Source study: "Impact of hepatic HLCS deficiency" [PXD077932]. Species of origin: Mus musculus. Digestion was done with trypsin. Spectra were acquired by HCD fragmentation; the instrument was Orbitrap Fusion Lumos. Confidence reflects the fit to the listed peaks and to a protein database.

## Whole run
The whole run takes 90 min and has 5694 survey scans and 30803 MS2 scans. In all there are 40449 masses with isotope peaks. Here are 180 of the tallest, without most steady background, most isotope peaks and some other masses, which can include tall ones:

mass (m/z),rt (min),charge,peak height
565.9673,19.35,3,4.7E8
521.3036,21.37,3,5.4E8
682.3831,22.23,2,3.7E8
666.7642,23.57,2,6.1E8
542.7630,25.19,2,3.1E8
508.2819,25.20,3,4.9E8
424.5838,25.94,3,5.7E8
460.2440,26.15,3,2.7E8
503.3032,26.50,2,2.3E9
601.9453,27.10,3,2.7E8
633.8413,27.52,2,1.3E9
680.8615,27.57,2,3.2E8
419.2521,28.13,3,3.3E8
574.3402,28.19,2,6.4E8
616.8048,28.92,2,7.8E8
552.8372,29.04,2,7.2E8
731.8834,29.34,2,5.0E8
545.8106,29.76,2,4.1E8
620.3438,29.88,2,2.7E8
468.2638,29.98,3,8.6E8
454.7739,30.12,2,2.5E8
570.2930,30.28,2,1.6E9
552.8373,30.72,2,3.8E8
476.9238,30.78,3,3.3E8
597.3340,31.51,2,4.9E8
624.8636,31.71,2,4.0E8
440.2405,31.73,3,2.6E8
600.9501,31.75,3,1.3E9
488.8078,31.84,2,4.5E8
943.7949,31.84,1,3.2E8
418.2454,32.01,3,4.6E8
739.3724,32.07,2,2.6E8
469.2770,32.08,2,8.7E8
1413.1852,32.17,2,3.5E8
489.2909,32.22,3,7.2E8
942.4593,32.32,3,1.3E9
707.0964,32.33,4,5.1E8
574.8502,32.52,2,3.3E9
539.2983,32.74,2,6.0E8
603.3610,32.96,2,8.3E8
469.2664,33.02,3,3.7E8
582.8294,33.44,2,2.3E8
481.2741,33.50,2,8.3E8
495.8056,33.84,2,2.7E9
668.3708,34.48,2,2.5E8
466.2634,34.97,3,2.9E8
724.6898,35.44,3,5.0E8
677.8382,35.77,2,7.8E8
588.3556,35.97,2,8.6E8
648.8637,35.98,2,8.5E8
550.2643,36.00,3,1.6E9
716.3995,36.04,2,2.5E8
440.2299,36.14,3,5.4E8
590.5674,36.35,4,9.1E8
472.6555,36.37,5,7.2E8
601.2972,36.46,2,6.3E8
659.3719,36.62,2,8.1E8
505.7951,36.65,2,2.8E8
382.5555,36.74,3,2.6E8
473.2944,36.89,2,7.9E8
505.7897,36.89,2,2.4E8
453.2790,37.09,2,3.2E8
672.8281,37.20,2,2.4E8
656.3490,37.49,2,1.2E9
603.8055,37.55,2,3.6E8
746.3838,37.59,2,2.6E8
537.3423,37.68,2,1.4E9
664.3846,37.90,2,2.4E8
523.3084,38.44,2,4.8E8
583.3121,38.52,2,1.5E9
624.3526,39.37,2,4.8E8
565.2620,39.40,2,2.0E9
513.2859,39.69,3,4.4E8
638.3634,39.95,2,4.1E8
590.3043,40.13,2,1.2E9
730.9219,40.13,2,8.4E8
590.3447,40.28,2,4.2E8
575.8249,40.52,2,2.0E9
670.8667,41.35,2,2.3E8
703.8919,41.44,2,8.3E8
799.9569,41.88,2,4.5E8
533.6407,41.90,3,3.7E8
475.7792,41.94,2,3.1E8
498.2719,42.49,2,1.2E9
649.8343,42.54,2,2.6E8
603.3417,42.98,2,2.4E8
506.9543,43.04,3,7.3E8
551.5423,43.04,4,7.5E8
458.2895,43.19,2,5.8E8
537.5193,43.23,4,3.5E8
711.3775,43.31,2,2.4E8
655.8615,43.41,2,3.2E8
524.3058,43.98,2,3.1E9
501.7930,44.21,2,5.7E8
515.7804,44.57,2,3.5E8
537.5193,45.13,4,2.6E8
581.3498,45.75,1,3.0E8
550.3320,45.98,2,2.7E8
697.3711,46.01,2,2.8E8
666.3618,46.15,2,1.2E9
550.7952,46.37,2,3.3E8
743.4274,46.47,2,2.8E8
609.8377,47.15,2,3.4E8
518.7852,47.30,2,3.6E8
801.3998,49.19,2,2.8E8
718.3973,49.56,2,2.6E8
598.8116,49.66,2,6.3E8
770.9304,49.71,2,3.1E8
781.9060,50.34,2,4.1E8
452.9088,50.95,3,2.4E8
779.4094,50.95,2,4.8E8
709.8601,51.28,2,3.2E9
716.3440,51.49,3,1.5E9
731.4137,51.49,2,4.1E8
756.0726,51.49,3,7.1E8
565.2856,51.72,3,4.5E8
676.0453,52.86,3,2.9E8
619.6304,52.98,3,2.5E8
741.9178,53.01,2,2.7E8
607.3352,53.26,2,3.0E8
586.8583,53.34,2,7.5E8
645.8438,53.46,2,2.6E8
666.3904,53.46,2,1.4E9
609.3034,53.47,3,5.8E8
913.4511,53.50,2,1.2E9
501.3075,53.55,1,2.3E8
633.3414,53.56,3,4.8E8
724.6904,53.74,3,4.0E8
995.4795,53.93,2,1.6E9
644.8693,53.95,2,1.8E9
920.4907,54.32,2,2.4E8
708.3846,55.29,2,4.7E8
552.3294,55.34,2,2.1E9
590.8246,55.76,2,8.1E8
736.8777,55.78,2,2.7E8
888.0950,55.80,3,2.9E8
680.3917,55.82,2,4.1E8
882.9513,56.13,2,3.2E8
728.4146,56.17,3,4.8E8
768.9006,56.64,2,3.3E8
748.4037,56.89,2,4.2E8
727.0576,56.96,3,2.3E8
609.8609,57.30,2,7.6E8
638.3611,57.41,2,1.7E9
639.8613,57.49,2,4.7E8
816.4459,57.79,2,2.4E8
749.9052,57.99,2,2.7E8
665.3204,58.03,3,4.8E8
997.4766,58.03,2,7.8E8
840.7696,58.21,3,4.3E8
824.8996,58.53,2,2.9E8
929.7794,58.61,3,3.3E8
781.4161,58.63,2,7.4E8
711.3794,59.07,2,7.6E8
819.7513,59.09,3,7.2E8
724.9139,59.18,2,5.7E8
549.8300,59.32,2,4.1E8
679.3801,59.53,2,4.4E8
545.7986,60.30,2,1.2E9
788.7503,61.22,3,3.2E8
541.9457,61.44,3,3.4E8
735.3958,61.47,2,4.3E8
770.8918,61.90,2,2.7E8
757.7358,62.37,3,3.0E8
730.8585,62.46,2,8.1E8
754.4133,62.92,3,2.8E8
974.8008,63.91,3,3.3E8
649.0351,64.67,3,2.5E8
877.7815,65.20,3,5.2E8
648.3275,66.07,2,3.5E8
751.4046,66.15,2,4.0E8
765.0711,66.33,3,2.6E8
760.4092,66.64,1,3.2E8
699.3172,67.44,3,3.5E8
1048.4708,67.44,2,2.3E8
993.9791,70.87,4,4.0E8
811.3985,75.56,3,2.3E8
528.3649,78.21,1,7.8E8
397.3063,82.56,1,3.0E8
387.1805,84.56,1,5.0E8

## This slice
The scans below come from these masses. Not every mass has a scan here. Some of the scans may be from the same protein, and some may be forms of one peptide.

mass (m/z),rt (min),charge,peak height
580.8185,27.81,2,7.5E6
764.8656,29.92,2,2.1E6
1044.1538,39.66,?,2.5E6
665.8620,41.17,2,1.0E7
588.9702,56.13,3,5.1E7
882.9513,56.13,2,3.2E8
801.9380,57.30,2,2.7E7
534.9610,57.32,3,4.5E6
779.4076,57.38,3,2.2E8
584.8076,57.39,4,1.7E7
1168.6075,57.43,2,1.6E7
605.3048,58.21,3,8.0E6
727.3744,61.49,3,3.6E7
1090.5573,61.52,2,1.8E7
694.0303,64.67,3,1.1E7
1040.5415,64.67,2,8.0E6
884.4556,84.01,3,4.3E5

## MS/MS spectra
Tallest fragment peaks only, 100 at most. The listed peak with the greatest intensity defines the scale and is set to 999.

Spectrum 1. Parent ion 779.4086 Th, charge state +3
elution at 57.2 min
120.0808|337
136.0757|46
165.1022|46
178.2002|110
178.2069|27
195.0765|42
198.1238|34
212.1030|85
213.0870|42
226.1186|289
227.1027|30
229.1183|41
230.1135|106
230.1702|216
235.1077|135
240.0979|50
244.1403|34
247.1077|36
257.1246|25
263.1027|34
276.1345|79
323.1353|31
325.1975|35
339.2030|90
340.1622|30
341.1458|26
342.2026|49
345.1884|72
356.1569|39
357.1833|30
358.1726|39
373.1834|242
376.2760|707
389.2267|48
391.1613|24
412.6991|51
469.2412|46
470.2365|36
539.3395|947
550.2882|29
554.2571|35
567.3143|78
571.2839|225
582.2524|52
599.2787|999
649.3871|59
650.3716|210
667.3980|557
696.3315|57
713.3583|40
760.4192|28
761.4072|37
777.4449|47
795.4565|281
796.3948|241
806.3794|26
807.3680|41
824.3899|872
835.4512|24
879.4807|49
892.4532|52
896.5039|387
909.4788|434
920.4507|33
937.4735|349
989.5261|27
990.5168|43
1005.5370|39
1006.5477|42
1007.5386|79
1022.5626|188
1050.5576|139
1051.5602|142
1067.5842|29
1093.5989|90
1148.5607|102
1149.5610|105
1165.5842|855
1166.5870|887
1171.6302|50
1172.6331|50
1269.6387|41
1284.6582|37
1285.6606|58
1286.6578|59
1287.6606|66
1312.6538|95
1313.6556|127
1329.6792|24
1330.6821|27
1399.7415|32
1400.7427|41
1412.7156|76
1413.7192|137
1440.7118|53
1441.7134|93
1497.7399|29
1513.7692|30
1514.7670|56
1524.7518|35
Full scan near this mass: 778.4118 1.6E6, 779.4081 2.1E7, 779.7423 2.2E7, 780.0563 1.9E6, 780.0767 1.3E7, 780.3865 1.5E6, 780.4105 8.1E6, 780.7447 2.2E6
Best match: RSEPEPQILDFQTQQYK[TMT6plex] (0.99)
Assigned peaks:
120.0808,imm(F)
136.0757,imm(Y)
198.1238,internal-PQ-CO
212.1030,internal-QT-H2O
226.1186,internal-PQ
227.1027,internal-EP
229.1183,internal-LD
230.1135,internal-QT
230.1702,intact tag
235.1077,internal-DF-CO
244.1403,b2
257.1246,internal-QQ
263.1027,internal-DF
276.1345,internal-FQ
339.2030,internal-PQI
340.1622,internal-QTQ-H2O
342.2026,internal-ILD
345.1884,a3
356.1569,b3-NH3
358.1726,internal-QTQ
373.1834,b3
376.2760,y1
391.1613,internal-DFQ
412.6991,b7 2+
469.2412,b8 2+
470.2365,b4
539.3395,y2
567.3143,internal-PQILD
571.2839,a5
582.2524,b5-NH3
599.2787,b5
649.3871,y3-H2O
650.3716,y3-NH3
667.3980,y3
696.3315,b6
777.4449,y4-H2O
795.4565,y4
796.3948,a7
806.3794,b7-H2O
807.3680,b7-NH3
824.3899,b7
879.4807,y5-NH3
896.5039,y5
909.4788,a8
920.4507,b8-NH3
937.4735,b8
1006.5477,y6-H2O
1007.5386,y6-NH3
1022.5626,a9
1050.5576,b9
1051.5602,b9 13C
1148.5607,b10-NH3
1149.5610,b10-NH3 13C
1165.5842,b10
1166.5870,b10 13C
1171.6302,y7
1172.6331,y7 13C
1269.6387,y8-NH3
1284.6582,a11
1285.6606,a11 13C
1286.6578,y8
1287.6606,y8 13C
1312.6538,b11
1313.6556,b11 13C
1399.7415,y9
1400.7427,y9 13C
1412.7156,a12
1440.7118,b12
1441.7134,b12 13C

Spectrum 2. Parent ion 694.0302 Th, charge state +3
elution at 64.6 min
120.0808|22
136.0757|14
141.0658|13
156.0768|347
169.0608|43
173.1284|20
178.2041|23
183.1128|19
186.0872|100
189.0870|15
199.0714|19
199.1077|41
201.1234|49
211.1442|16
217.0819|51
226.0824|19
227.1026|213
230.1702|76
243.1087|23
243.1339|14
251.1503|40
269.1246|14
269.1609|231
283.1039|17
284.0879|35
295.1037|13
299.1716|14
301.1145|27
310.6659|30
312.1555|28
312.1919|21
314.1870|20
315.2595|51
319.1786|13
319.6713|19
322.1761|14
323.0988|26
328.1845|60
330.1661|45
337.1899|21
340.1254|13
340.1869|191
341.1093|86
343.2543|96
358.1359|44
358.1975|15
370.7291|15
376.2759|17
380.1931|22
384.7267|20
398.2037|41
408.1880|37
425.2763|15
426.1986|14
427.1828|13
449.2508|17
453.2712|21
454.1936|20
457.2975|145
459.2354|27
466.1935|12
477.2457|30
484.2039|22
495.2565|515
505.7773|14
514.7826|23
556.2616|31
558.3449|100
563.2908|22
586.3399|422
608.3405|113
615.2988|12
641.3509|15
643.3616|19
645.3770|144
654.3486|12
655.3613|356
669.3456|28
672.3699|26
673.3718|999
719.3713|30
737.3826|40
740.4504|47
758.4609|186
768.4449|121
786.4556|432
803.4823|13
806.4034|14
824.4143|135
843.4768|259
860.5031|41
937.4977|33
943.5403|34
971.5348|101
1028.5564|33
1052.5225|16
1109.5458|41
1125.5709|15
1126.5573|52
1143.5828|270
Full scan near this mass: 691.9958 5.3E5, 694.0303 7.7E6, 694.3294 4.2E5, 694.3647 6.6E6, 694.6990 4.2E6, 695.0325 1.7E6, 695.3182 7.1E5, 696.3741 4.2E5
Best match: [TMT6plex]-INESIGQGDLSELPELH (0.99)
Assigned peaks:
156.0768,y1
173.1284,internal-SI-CO
183.1128,internal-SI-H2O
186.0872,internal-GQ
189.0870,internal-ES-CO
199.0714,internal-ES-H2O
199.1077,internal-PE-CO
201.1234,internal-SI
211.1442,internal-LP
217.0819,internal-ES
227.1026,internal-PE
230.1702,intact tag
243.1087,internal-GQG
243.1339,internal-EL
251.1503,y2-H2O
269.1609,y2
299.1716,internal-IGQ
301.1145,internal-QGD
312.1555,internal-ESI-H2O
315.2595,a1
322.1761,internal-ELP-H2O
330.1661,internal-ESI
340.1869,internal-ELP
343.2543,b1
358.1359,internal-GQGD
380.1931,y3-H2O
398.2037,y3
453.2712,internal-LPEL
457.2975,b2
477.2457,y4-H2O
495.2565,y4
558.3449,a3
586.3399,b3
608.3405,y5
645.3770,a4
655.3613,b4-H2O
673.3718,b4
719.3713,y6-H2O
737.3826,y6
758.4609,a5
768.4449,b5-H2O
786.4556,b5
806.4034,y7-H2O
824.4143,y7
843.4768,b6
937.4977,y8
943.5403,a7
971.5348,b7
1028.5564,b8
1052.5225,y9
1109.5458,y10
1125.5709,b9-H2O
1126.5573,b9-NH3
1143.5828,b9

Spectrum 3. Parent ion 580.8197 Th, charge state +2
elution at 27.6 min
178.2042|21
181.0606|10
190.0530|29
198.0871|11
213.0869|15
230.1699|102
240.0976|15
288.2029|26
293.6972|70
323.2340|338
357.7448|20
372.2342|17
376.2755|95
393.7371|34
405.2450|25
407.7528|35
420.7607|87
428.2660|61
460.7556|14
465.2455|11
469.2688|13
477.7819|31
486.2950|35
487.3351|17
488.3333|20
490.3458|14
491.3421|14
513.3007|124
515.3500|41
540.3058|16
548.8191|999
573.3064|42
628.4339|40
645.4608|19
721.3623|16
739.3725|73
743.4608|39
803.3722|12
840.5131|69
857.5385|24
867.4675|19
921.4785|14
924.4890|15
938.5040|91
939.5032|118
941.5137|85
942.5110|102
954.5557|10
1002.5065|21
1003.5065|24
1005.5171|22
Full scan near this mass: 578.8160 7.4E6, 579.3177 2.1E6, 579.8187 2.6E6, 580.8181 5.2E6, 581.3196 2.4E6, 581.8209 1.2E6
Best match: [Acetyl]-M[Oxidation]NPDLRK[TMT6plex] (0.99)
Assigned peaks:
190.0530,b1
230.1699,intact tag
240.0976,b2-CH4SO
372.2342,y4-NH3 2+
376.2755,y1
420.7607,y5-NH3 2+
477.7819,y6-NH3 2+
486.2950,y6 2+
515.3500,y2-NH3
548.8191,parent-CH4SO 2+
628.4339,y3-NH3
645.4608,y3
721.3623,b6-CH4SO
743.4608,y4-NH3
840.5131,y5-NH3
857.5385,y5
954.5557,y6-NH3

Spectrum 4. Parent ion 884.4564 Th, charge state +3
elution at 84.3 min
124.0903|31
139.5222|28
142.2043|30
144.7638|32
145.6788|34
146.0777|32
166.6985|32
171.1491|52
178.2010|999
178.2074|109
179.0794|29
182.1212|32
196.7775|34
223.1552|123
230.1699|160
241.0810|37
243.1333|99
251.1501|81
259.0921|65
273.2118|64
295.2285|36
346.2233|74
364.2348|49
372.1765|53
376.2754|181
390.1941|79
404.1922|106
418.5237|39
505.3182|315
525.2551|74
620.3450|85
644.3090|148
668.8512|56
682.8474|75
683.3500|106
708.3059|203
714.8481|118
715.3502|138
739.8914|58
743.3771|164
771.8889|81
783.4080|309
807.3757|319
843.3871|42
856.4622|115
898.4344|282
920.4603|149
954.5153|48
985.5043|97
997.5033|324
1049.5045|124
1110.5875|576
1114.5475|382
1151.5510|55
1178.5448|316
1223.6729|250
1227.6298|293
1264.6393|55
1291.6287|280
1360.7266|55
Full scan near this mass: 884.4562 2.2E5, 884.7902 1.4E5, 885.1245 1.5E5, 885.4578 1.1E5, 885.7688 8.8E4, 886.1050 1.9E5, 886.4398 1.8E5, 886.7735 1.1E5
Best match: [TMT6plex]-ESM[Oxidation]DVLEELHILVDYDEK[TMT6plex] (0.99)
Assigned peaks:
223.1552,internal-LH-CO
230.1699,intact tag
241.0810,internal-EE-H2O
243.1333,internal-LE
251.1501,internal-LH
259.0921,internal-EE
364.2348,internal-LHI
372.1765,internal-LEE
376.2754,y1
505.3182,y2
620.3450,y3
644.3090,b4-CH4SO
708.3059,b4
714.8481,b10 2+
715.3502,b10 2+ 13C
743.3771,b5-CH4SO
783.4080,y4
807.3757,b5
856.4622,b6-CH4SO
898.4344,y5
920.4603,b6
985.5043,b7-CH4SO
997.5033,y6
1049.5045,b7
1110.5875,y7
1114.5475,b8-CH4SO
1178.5448,b8
1223.6729,y8
1227.6298,b9-CH4SO
1291.6287,b9
1360.7266,y9

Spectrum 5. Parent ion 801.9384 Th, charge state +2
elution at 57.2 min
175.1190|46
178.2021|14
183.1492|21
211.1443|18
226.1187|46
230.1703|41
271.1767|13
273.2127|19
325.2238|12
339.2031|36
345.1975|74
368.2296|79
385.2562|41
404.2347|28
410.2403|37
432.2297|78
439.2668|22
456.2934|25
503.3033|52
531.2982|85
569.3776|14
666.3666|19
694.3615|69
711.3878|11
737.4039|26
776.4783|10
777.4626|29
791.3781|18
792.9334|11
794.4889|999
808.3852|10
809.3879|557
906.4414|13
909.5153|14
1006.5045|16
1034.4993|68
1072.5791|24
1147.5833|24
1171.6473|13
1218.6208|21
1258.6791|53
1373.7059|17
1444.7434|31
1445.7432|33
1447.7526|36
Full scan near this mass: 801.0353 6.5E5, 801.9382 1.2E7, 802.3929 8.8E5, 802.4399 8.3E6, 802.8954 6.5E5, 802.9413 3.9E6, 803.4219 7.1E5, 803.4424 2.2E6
Best match: [TMT6plex]-DSVYDPQLAPLR (0.99)
Assigned peaks:
175.1190,y1
183.1492,internal-PL-CO
211.1443,internal-PL
226.1187,internal-PQ
230.1703,intact tag
271.1767,y2-NH3
339.2031,internal-PQL
345.1975,b1
368.2296,y3-NH3
385.2562,y3
404.2347,a2
410.2403,internal-PQLA
432.2297,b2
439.2668,y4-NH3
456.2934,y4
503.3033,a3
531.2982,b3
569.3776,y5
666.3666,a4
694.3615,b4
777.4626,y7-NH3
791.3781,b5-H2O
792.9334,parent-H2O 2+
794.4889,y7
809.3879,b5
906.4414,b6
909.5153,y8
1006.5045,a7
1034.4993,b7
1072.5791,y9
1147.5833,b8
1171.6473,y10
1218.6208,b9
1258.6791,y11

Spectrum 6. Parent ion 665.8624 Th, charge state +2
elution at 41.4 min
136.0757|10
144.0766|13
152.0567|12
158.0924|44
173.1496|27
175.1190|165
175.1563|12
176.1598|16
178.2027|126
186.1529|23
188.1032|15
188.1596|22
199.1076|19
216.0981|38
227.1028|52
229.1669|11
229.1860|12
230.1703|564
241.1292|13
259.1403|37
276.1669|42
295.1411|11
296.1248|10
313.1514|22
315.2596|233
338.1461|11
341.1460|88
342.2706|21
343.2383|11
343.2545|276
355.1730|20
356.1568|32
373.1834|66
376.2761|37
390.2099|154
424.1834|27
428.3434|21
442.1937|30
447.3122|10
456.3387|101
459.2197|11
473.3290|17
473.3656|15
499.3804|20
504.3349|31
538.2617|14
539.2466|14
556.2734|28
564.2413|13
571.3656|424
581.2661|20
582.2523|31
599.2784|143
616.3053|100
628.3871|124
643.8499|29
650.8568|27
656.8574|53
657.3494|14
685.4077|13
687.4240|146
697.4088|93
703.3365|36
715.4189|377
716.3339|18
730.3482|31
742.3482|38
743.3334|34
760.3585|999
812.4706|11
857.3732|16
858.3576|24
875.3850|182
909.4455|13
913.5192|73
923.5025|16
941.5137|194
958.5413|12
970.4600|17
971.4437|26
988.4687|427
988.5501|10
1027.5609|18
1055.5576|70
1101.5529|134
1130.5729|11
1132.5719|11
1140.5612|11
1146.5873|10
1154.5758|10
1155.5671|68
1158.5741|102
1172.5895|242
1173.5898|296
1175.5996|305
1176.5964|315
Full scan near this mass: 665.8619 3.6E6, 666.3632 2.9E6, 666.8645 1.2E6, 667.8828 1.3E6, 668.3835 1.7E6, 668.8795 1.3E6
Best match: [TMT6plex]-ILDGSPENTR (0.99)
Assigned peaks:
158.0924,y1-NH3
175.1190,y1
188.1032,internal-NT-CO
199.1076,internal-PE-CO
216.0981,internal-NT
227.1028,internal-PE
230.1703,intact tag
259.1403,y2-NH3
276.1669,y2
315.2596,a1
341.1460,internal-PEN
343.2545,b1
373.1834,y3-NH3
390.2099,y3
428.3434,a2
442.1937,internal-PENT
456.3387,b2
571.3656,b3
599.2784,y5-NH3
616.3053,y5
628.3871,b4
656.8574,parent-H2O 2+
657.3494,parent-NH3 2+
687.4240,a5
697.4088,b5-H2O
703.3365,y6
715.4189,b5
742.3482,y7-H2O
743.3334,y7-NH3
760.3585,y7
812.4706,b6
857.3732,y8-H2O
858.3576,y8-NH3
875.3850,y8
913.5192,a7
923.5025,b7-H2O
941.5137,b7
970.4600,y9-H2O
971.4437,y9-NH3
988.4687,y9
1027.5609,a8
1055.5576,b8

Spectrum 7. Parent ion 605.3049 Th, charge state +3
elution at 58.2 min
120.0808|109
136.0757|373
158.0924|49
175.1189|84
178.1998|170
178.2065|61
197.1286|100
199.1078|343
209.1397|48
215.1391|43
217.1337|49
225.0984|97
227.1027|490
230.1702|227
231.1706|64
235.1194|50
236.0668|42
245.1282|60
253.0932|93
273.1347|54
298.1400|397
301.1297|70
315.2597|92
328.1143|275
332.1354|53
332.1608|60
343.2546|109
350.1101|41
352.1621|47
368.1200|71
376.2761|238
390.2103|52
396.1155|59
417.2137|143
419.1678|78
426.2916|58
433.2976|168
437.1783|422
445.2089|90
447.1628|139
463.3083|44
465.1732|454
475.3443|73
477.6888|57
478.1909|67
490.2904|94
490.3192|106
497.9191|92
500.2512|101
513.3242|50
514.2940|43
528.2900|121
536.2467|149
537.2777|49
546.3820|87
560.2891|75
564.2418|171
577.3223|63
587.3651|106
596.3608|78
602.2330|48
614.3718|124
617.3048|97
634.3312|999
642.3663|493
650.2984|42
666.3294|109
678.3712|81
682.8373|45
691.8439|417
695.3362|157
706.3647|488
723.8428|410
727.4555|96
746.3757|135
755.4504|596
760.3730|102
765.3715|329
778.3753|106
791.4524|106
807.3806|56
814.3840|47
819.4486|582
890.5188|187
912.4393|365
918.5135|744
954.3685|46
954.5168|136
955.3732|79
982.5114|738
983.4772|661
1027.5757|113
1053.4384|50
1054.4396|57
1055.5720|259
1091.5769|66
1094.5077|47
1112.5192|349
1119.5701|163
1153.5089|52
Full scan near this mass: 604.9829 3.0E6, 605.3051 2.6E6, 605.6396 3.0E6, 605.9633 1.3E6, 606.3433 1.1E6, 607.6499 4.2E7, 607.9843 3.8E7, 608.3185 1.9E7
Best match: [TMT6plex]-LM[Oxidation]SELYHPDDHVL (0.99)
Assigned peaks:
136.0757,imm(Y)
230.1702,intact tag
231.1706,y2
315.2597,a1
328.1143,internal-PDD
343.2546,b1
352.1621,internal-DHV
368.1200,internal-DDH
426.2916,b2-CH4SO
465.1732,internal-HPDD
490.2904,b2
513.3242,b3-CH4SO
560.2891,b7 2+
564.2418,internal-PDDHV
577.3223,b3
642.3663,b4-CH4SO
666.3294,b9 2+
678.3712,a4
695.3362,y6
706.3647,b4
723.8428,b10 2+
755.4504,b5-CH4SO
791.4524,a5
814.3840,y7-H2O
819.4486,b5
918.5135,b6-CH4SO
954.5168,a6
982.5114,b6
1055.5720,b7-CH4SO
1091.5769,a7
1119.5701,b7

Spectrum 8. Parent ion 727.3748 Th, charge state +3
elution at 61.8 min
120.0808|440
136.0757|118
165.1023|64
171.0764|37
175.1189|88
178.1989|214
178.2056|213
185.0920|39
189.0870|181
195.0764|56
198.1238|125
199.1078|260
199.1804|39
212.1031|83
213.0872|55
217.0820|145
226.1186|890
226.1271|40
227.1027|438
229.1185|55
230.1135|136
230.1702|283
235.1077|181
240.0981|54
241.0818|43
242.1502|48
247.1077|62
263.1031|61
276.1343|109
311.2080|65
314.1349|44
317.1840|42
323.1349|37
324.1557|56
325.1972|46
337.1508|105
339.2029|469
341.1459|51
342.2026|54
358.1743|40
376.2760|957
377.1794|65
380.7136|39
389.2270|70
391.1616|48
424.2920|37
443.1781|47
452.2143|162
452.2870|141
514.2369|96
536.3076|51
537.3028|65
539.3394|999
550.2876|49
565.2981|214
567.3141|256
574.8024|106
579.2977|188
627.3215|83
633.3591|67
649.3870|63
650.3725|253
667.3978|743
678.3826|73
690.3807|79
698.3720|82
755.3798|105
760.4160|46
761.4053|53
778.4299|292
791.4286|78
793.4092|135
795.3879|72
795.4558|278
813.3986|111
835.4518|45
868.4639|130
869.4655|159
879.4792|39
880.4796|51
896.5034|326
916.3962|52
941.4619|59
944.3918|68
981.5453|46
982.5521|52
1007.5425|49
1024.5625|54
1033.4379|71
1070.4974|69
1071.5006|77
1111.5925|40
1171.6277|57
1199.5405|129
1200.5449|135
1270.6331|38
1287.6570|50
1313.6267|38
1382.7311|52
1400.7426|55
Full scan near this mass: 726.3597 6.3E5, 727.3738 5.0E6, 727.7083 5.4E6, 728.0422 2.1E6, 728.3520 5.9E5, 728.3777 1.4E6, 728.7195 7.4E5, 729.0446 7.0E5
Relative to scan 1, this peptide measures about 156.10 Da lighter. The peaks in common include that scan's y1, y2, y3, y4, y5 and y7. Moved by the same mass: scan 1's b3 to 217.0820 (b2 here), b4 to 314.1349 (b3 here), b5 to 443.1781 (b4 here).
Best match: SEPEPQILDFQTQQYK[TMT6plex] (0.99)
Assigned peaks:
120.0808,imm(F)
136.0757,imm(Y)
189.0870,a2
217.0820,b2
230.1702,intact tag
314.1349,b3
324.1557,internal-PEP
339.2029,internal-PQI
342.2026,internal-ILD
358.1743,internal-QTQ
376.2760,y1
377.1794,internal-FQT
391.1616,internal-DFQ
443.1781,b4
452.2143,internal-PEPQ
452.2870,internal-PQIL
539.3394,y2
565.2981,internal-PEPQI
567.3141,internal-PQILD
649.3870,y3-H2O
650.3725,y3-NH3
667.3978,y3
678.3826,internal-PEPQIL
778.4299,y4-NH3
795.4558,y4
869.4655,y12 2+
879.4792,y5-NH3
896.5034,y5
1007.5425,y6-NH3
1024.5625,y6
1171.6277,y7

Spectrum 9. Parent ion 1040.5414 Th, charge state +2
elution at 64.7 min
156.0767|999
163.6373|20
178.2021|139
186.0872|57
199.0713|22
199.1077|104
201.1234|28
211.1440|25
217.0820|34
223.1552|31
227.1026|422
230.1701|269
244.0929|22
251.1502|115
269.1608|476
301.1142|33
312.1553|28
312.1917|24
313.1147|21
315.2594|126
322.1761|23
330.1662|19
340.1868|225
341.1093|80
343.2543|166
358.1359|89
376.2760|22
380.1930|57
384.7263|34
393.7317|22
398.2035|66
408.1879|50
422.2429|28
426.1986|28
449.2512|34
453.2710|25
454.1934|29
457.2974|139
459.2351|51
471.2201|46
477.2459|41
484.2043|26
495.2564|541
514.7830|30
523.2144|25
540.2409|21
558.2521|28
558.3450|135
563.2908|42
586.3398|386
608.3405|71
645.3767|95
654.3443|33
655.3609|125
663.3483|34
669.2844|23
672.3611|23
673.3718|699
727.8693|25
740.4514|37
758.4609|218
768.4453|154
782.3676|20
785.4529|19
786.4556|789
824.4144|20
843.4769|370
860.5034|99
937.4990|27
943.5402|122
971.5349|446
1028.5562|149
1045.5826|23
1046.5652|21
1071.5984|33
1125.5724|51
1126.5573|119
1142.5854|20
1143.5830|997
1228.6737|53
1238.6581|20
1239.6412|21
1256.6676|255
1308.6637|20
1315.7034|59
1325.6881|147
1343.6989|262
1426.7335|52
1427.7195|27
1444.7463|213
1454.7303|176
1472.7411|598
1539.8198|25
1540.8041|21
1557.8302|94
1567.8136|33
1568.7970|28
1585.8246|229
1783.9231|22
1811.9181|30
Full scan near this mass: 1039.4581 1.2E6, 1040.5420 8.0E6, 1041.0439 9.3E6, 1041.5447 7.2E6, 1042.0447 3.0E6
The same neutral mass as scan 2, in a different charge state and at about the same time. Recurring here: scan 2's b9, y1, y2, y3, y4, y5, y7 and y8.
Best match: [TMT6plex]-INESIGQGDLSELPELH (0.99)
Assigned peaks:
156.0767,y1
186.0872,internal-GQ
199.0713,internal-ES-H2O
199.1077,internal-PE-CO
201.1234,internal-SI
211.1440,internal-LP
217.0820,internal-ES
227.1026,internal-PE
230.1701,intact tag
244.0929,internal-NE
251.1502,y2-H2O
269.1608,y2
301.1142,internal-QGD
312.1553,internal-ESI-H2O
315.2594,a1
322.1761,internal-ELP-H2O
330.1662,internal-ESI
340.1868,internal-ELP
343.2543,b1
358.1359,internal-GQGD
380.1930,y3-H2O
398.2035,y3
453.2710,internal-LPEL
457.2974,b2
477.2459,y4-H2O
495.2564,y4
558.3450,a3
586.3398,b3
608.3405,y5
645.3767,a4
655.3609,b4-H2O
673.3718,b4
758.4609,a5
768.4453,b5-H2O
786.4556,b5
824.4144,y7
843.4769,b6
937.4990,y8
943.5402,a7
971.5349,b7
1028.5562,b8
1125.5724,b9-H2O
1126.5573,b9-NH3
1143.5830,b9
1228.6737,a10
1238.6581,b10-H2O
1239.6412,b10-NH3
1256.6676,b10
1315.7034,a11
1325.6881,b11-H2O
1343.6989,b11
1444.7463,a12
1454.7303,b12-H2O
1472.7411,b12
1557.8302,a13
1567.8136,b13-H2O
1568.7970,b13-NH3
1585.8246,b13
1783.9231,a15
1811.9181,b15

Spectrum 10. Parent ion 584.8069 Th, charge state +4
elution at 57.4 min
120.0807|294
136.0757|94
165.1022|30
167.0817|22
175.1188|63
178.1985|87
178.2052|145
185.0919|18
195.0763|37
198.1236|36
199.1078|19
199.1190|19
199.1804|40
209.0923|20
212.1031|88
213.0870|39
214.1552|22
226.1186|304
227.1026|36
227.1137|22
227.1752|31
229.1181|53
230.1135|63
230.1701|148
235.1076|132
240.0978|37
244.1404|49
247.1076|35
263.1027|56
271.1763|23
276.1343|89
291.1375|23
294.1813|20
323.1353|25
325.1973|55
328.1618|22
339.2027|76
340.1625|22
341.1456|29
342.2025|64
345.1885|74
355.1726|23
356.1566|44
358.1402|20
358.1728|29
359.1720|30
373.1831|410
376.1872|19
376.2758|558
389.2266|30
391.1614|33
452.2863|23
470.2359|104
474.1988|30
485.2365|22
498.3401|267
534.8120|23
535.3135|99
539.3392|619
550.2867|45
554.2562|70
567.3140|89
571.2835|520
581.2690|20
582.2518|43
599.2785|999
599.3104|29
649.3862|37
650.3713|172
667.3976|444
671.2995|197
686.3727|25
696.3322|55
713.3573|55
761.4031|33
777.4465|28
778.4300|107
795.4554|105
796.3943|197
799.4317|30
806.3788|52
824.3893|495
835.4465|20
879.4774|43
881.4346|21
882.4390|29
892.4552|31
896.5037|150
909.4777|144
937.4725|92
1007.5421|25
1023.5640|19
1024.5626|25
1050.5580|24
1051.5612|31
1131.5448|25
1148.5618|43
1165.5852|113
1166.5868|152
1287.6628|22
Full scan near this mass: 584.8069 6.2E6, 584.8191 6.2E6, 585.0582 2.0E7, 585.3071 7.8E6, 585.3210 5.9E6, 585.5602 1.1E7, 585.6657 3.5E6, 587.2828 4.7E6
The same neutral mass as scan 1, at another charge and at about the same time. The peaks in common include that scan's b8, b9, b10, y1, y2, y3, y4 and y5.
Best match: RSEPEPQILDFQTQQYK[TMT6plex] (0.99)
Assigned peaks:
120.0807,imm(F)
136.0757,imm(Y)
198.1236,internal-PQ-CO
199.1078,internal-EP-CO
199.1804,internal-IL-CO
209.0923,internal-EP-H2O
212.1031,internal-QT-H2O
226.1186,internal-PQ
227.1026,internal-EP
227.1137,b2-NH3
227.1752,internal-IL
229.1181,internal-LD
230.1135,internal-QT
230.1701,intact tag
235.1076,internal-DF-CO
244.1404,b2
263.1027,internal-DF
276.1343,internal-FQ
291.1375,b5-H2O 2+
339.2027,internal-PQI
340.1625,internal-QTQ-H2O
342.2025,internal-ILD
345.1885,a3
355.1726,b3-H2O
356.1566,b3-NH3
358.1728,internal-QTQ
373.1831,b3
376.1872,internal-LDF
376.2758,y1
391.1614,internal-DFQ
452.2863,internal-PQIL
470.2359,b4
539.3392,y2
567.3140,internal-PQILD
571.2835,a5
581.2690,b5-H2O
582.2518,b5-NH3
599.2785,b5
649.3862,y3-H2O
650.3713,y3-NH3
667.3976,y3
696.3322,b6
777.4465,y4-H2O
778.4300,y4-NH3
795.4554,y4
796.3943,a7
806.3788,b7-H2O
824.3893,b7
879.4774,y5-NH3
896.5037,y5
909.4777,a8
937.4725,b8
1007.5421,y6-NH3
1024.5626,y6
1050.5580,b9
1051.5612,b9 13C
1148.5618,b10-NH3
1165.5852,b10
1166.5868,b10 13C

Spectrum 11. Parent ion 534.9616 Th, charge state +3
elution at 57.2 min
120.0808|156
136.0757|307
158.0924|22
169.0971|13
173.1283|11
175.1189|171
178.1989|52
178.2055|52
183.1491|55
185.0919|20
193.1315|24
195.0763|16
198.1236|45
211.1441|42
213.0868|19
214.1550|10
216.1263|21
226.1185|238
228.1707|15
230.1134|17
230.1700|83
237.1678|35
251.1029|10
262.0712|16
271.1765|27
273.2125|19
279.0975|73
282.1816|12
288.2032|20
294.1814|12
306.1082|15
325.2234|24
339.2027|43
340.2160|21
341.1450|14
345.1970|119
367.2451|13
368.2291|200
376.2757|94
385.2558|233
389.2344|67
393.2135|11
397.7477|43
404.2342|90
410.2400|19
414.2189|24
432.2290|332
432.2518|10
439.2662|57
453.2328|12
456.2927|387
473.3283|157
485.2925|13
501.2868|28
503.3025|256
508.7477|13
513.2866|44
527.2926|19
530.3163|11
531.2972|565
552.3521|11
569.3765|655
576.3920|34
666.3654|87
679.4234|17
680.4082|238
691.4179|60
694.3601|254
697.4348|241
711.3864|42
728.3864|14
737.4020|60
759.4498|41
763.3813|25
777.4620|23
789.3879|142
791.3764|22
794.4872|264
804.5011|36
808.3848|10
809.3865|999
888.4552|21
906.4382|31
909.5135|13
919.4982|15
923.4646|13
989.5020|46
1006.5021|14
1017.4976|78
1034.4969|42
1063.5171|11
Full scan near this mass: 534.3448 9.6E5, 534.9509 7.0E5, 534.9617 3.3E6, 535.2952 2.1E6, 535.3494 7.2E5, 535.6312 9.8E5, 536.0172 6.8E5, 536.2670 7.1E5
Same neutral mass as scan 5, in a different charge state and at about the same time. Shared peaks include scan 5's b6, b7, y1, y3, y4, y5, y7 and y8.
Best match: [TMT6plex]-DSVYDPQLAPLR (0.99)
Assigned peaks:
136.0757,imm(Y)
158.0924,y1-NH3
169.0971,internal-AP
175.1189,y1
183.1491,internal-PL-CO
185.0919,internal-DP-CO
193.1315,y3 2+
198.1236,internal-PQ-CO
211.1441,internal-PL
213.0868,internal-DP
226.1185,internal-PQ
230.1700,intact tag
251.1029,internal-YD-CO
271.1765,y2-NH3
279.0975,internal-YD
282.1816,internal-LAP
288.2032,y2
339.2027,internal-PQL
341.1450,internal-DPQ
345.1970,b1
367.2451,y3-H2O
368.2291,y3-NH3
385.2558,y3
389.2344,y7-NH3 2+
397.7477,y7 2+
404.2342,a2
410.2400,internal-PQLA
414.2189,b2-H2O
432.2290,b2
439.2662,y4-NH3
456.2927,y4
503.3025,a3
513.2866,b3-H2O
531.2972,b3
552.3521,y5-NH3
569.3765,y5
666.3654,a4
680.4082,y6-NH3
694.3601,b4
697.4348,y6
777.4620,y7-NH3
791.3764,b5-H2O
794.4872,y7
809.3865,b5
906.4382,b6
909.5135,y8
1006.5021,a7
1034.4969,b7

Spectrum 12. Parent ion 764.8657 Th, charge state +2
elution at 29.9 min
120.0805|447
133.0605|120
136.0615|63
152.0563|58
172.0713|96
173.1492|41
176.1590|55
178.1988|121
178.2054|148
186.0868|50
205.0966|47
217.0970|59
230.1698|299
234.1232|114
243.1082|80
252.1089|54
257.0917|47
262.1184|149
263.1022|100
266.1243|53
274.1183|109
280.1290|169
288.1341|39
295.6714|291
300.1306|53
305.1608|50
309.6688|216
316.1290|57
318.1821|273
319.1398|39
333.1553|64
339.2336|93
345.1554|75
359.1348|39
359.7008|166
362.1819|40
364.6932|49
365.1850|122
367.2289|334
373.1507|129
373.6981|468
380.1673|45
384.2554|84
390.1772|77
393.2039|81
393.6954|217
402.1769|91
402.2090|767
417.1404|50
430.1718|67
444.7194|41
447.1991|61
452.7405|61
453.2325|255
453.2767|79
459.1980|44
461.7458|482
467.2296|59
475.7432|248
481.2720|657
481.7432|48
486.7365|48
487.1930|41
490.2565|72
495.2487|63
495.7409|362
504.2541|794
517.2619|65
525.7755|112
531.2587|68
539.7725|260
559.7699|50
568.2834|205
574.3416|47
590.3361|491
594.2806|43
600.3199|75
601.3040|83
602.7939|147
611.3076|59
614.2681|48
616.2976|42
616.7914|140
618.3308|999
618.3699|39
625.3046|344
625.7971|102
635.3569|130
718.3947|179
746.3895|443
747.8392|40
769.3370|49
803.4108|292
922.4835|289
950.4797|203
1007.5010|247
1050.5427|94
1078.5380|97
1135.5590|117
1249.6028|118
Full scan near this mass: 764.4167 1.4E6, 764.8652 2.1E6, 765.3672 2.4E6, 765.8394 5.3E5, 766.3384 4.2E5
Best match: [TMT6plex]-HNHQGFGAGNFN (0.99)
Assigned peaks:
120.0805,imm(F)
133.0605,y1
172.0713,internal-GN
186.0868,internal-QG
205.0966,internal-GF
230.1698,intact tag
243.1082,internal-AGN
252.1089,internal-NH
262.1184,y2-H2O
263.1022,y2-NH3
266.1243,internal-HQ
280.1290,y2
300.1306,internal-GAGN
319.1398,internal-GNF
333.1553,internal-QGF
339.2336,a1
367.2289,b1
380.1673,internal-NHQ
390.1772,internal-QGFG
453.2767,a2
467.2296,b6-NH3 2+
475.7432,b6 2+
481.2720,b2
495.2487,b7-H2O 2+
495.7409,b7-NH3 2+
504.2541,b7 2+
531.2587,b8-NH3 2+
539.7725,b8 2+
559.7699,b9-NH3 2+
568.2834,b9 2+
590.3361,a3
600.3199,b3-H2O
601.3040,b3-NH3
616.2976,b10-H2O 2+
616.7914,b10-NH3 2+
618.3308,b3
625.3046,b10 2+
718.3947,a4
746.3895,b4
803.4108,b5
922.4835,a6
950.4797,b6
1007.5010,b7
1050.5427,a8
1078.5380,b8
1135.5590,b9
1249.6028,b10

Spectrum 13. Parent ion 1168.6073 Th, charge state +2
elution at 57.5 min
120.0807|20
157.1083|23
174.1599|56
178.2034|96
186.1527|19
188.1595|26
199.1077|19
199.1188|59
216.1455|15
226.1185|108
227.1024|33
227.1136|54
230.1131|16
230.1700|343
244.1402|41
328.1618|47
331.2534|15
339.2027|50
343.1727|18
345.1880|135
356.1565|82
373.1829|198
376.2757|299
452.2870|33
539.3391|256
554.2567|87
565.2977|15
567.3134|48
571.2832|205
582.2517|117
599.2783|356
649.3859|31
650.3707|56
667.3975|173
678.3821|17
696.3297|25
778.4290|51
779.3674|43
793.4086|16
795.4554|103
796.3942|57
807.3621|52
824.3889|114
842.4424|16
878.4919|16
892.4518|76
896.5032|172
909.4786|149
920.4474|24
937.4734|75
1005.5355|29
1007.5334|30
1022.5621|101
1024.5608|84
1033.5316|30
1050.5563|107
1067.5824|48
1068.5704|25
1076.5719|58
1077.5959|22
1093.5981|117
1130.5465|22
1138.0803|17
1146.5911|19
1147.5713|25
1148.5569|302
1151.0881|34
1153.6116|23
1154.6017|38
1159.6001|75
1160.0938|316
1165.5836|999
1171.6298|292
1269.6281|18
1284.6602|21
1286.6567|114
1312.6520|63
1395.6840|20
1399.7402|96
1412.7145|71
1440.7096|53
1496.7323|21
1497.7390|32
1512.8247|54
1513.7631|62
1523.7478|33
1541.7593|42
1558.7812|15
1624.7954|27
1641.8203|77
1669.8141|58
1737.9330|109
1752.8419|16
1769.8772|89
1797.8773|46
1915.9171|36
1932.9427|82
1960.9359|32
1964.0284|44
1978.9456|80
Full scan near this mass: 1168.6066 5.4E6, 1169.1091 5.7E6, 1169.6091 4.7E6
The same neutral mass as scan 10, at another charge and at about the same time. Recurring here: scan 10's b9, b10, y1, y2, y3, y4, y5 and y6.
Best match: RSEPEPQILDFQTQQYK[TMT6plex] (0.99)
Assigned peaks:
120.0807,imm(F)
199.1077,internal-EP-CO
216.1455,a2
226.1185,internal-PQ
227.1024,internal-EP
227.1136,b2-NH3
230.1131,internal-QT
230.1700,intact tag
244.1402,b2
339.2027,internal-PQI
345.1880,a3
356.1565,b3-NH3
373.1829,b3
376.2757,y1
452.2870,internal-PQIL
539.3391,y2
565.2977,internal-PEPQI
567.3134,internal-PQILD
571.2832,a5
582.2517,b5-NH3
599.2783,b5
649.3859,y3-H2O
650.3707,y3-NH3
667.3975,y3
678.3821,internal-PEPQIL
696.3297,b6
778.4290,y4-NH3
795.4554,y4
796.3942,a7
807.3621,b7-NH3
824.3889,b7
878.4919,y5-H2O
896.5032,y5
909.4786,a8
920.4474,b8-NH3
937.4734,b8
1007.5334,y6-NH3
1022.5621,a9
1024.5608,y6
1033.5316,b9-NH3
1050.5563,b9
1147.5713,b10-H2O
1148.5569,b10-NH3
1153.6116,y7-H2O
1154.6017,y7-NH3
1159.6001,parent-H2O 2+
1160.0938,parent-NH3 2+
1165.5836,b10
1171.6298,y7
1269.6281,y8-NH3
1284.6602,a11
1286.6567,y8
1312.6520,b11
1399.7402,y9
1412.7145,a12
1440.7096,b12
1512.8247,y10
1513.7631,a13
1523.7478,b13-H2O
1541.7593,b13
1641.8203,a14
1669.8141,b14
1737.9330,y12
1769.8772,a15
1797.8773,b15
1932.9427,a16
1960.9359,b16
1964.0284,y14

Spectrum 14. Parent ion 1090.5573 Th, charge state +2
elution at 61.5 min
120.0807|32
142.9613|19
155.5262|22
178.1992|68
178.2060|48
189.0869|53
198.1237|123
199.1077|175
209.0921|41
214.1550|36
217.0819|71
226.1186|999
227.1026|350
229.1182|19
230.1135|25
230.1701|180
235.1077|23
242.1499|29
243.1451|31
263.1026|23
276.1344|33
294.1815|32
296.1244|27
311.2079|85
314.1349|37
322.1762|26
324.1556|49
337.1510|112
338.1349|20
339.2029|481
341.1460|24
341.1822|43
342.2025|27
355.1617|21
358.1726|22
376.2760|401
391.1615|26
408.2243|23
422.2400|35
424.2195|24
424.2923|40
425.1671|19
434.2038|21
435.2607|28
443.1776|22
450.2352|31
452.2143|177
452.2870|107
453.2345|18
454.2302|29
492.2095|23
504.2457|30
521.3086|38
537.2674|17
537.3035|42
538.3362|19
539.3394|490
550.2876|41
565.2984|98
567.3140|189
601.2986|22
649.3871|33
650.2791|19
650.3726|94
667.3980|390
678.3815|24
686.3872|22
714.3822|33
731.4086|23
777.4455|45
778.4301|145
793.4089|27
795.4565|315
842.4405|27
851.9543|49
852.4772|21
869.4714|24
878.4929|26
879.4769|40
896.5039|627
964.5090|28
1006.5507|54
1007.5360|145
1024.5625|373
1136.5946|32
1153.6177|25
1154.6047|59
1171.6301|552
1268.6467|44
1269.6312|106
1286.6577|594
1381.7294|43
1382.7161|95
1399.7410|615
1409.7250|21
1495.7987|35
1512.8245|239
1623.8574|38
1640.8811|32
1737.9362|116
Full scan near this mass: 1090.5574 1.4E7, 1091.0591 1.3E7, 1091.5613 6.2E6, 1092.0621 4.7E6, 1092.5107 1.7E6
Same neutral mass as scan 8, at another charge and at about the same time. Shared peaks include scan 8's y1, y2, y3, y4, y5, y6, y7 and y12 2+.
Best match: SEPEPQILDFQTQQYK[TMT6plex] (0.99)
Assigned peaks:
120.0807,imm(F)
189.0869,a2
198.1237,internal-PQ-CO
199.1077,internal-EP-CO
209.0921,internal-EP-H2O
214.1550,internal-QI-CO
217.0819,b2
226.1186,internal-PQ
227.1026,internal-EP
229.1182,internal-LD
230.1135,internal-QT
230.1701,intact tag
235.1077,internal-DF-CO
242.1499,internal-QI
263.1026,internal-DF
276.1344,internal-FQ
296.1244,b3-H2O
314.1349,b3
324.1556,internal-PEP
337.1510,internal-EPQ-H2O
339.2029,internal-PQI
342.2025,internal-ILD
355.1617,internal-EPQ
358.1726,internal-QTQ
376.2760,y1
391.1615,internal-DFQ
425.1671,b4-H2O
443.1776,b4
452.2143,internal-PEPQ
452.2870,internal-PQIL
492.2095,internal-DFQT
504.2457,internal-LDFQ
539.3394,y2
565.2984,internal-PEPQI
567.3140,internal-PQILD
649.3871,y3-H2O
650.2791,b6-H2O
650.3726,y3-NH3
667.3980,y3
678.3815,internal-PEPQIL
714.3822,internal-PQILDF
777.4455,y4-H2O
778.4301,y4-NH3
795.4565,y4
869.4714,y12 2+
878.4929,y5-H2O
879.4769,y5-NH3
896.5039,y5
1006.5507,y6-H2O
1007.5360,y6-NH3
1024.5625,y6
1153.6177,y7-H2O
1154.6047,y7-NH3
1171.6301,y7
1268.6467,y8-H2O
1269.6312,y8-NH3
1286.6577,y8
1381.7294,y9-H2O
1382.7161,y9-NH3
1399.7410,y9
1495.7987,y10-NH3
1512.8245,y10
1623.8574,y11-NH3
1640.8811,y11
1737.9362,y12

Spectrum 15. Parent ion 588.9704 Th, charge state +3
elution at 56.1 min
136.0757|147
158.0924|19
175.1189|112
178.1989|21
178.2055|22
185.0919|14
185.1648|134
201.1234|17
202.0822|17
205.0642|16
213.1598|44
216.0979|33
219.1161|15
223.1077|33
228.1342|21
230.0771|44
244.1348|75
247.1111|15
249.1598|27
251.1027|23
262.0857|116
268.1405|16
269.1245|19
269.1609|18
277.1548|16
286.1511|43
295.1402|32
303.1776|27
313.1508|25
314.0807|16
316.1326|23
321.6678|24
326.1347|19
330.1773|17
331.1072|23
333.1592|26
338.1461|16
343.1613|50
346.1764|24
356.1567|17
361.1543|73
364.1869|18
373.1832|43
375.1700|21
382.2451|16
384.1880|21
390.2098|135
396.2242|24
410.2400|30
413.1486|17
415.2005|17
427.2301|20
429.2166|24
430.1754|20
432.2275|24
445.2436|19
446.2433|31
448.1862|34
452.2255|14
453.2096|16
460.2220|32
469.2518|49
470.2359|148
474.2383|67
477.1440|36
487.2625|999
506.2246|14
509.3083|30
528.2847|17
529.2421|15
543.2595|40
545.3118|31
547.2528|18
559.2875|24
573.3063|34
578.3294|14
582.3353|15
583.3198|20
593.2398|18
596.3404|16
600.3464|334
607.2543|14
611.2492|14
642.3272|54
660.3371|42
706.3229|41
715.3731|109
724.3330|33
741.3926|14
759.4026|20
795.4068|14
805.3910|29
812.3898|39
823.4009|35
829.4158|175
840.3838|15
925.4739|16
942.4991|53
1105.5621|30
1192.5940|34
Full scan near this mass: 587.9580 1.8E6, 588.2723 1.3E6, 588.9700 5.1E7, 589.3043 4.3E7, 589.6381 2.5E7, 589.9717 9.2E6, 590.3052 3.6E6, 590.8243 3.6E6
Best match: LVGGM[Oxidation]VSYLNDLPSQR (0.99)
Assigned peaks:
136.0757,imm(Y)
158.0924,y1-NH3
175.1189,y1
185.0919,internal-PS
185.1648,a2
202.0822,internal-ND-CO
205.0642,internal-GM[Oxidation]
213.1598,b2
216.0979,internal-SQ
219.1161,internal-M[Oxidation]V-CO
223.1077,internal-SY-CO
228.1342,internal-LN
230.0771,internal-ND
244.1348,y4 2+
247.1111,internal-M[Oxidation]V
249.1598,internal-YL-CO
251.1027,internal-SY
262.0857,internal-GGM[Oxidation]
277.1548,internal-YL
286.1511,y2-NH3
295.1402,internal-PSQ-H2O
303.1776,y2
313.1508,internal-PSQ
343.1613,internal-LND
346.1764,internal-SYL-H2O
361.1543,internal-VGGM[Oxidation]
364.1869,internal-SYL
373.1832,y3-NH3
390.2098,y3
410.2400,b5-CH4SO
446.2433,a5
469.2518,y4-H2O
470.2359,y4-NH3
474.2383,b5
487.2625,y4
506.2246,internal-YLND
509.3083,b6-CH4SO
545.3118,a6
573.3063,b6
582.3353,y5-H2O
583.3198,y5-NH3
596.3404,b7-CH4SO
600.3464,y5
642.3272,b7-H2O
660.3371,b7
715.3731,y6
759.4026,b8-CH4SO
795.4068,a8
805.3910,b8-H2O
812.3898,y7-NH3
823.4009,b8
829.4158,y7
925.4739,y8-NH3
942.4991,y8
1105.5621,y9
1192.5940,y10

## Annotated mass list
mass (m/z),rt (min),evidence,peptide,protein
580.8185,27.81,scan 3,[Acetyl]-M[Oxidation]NPDLRK[TMT6plex],Acox1
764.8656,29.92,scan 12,[TMT6plex]-HNHQGFGAGNFN,Hpd
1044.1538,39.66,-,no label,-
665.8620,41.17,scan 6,[TMT6plex]-ILDGSPENTR,Acox1
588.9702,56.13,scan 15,LVGGM[Oxidation]VSYLNDLPSQR,Acox1
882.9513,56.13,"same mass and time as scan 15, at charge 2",LVGGM[Oxidation]VSYLNDLPSQR,Acox1
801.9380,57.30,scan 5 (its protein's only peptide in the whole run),[TMT6plex]-DSVYDPQLAPLR,Ca5a (rests on one peptide)
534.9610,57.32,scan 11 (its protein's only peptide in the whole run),[TMT6plex]-DSVYDPQLAPLR,Ca5a (rests on one peptide)
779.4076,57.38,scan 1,RSEPEPQILDFQTQQYK[TMT6plex],Acox1
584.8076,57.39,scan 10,RSEPEPQILDFQTQQYK[TMT6plex],Acox1
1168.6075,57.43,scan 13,RSEPEPQILDFQTQQYK[TMT6plex],Acox1
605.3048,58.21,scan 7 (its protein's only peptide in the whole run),[TMT6plex]-LM[Oxidation]SELYHPDDHVL,Eif2b2 (rests on one peptide)
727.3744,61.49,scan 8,SEPEPQILDFQTQQYK[TMT6plex],Acox1
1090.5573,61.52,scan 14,SEPEPQILDFQTQQYK[TMT6plex],Acox1
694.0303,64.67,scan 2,[TMT6plex]-INESIGQGDLSELPELH,Acox1
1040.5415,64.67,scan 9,[TMT6plex]-INESIGQGDLSELPELH,Acox1
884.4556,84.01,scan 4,[TMT6plex]-ESM[Oxidation]DVLEELHILVDYDEK[TMT6plex],Hpd

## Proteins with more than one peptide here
- Scans 1, 2, 3, 6, 8, 9, 10, 13, 14 and 15: 6 peptides of Peroxisomal acyl-coenzyme A oxidase 1 (Acox1, Q9R0H0). These scans cover residues 1-7, 22-31, 314-330, 355-371 and 447-462 of its 661 residues.
- Scans 4 and 12: 2 peptides of 4-hydroxyphenylpyruvate dioxygenase (Hpd, P49429). These scans cover residues 312-329 and 354-365 of its 393 residues.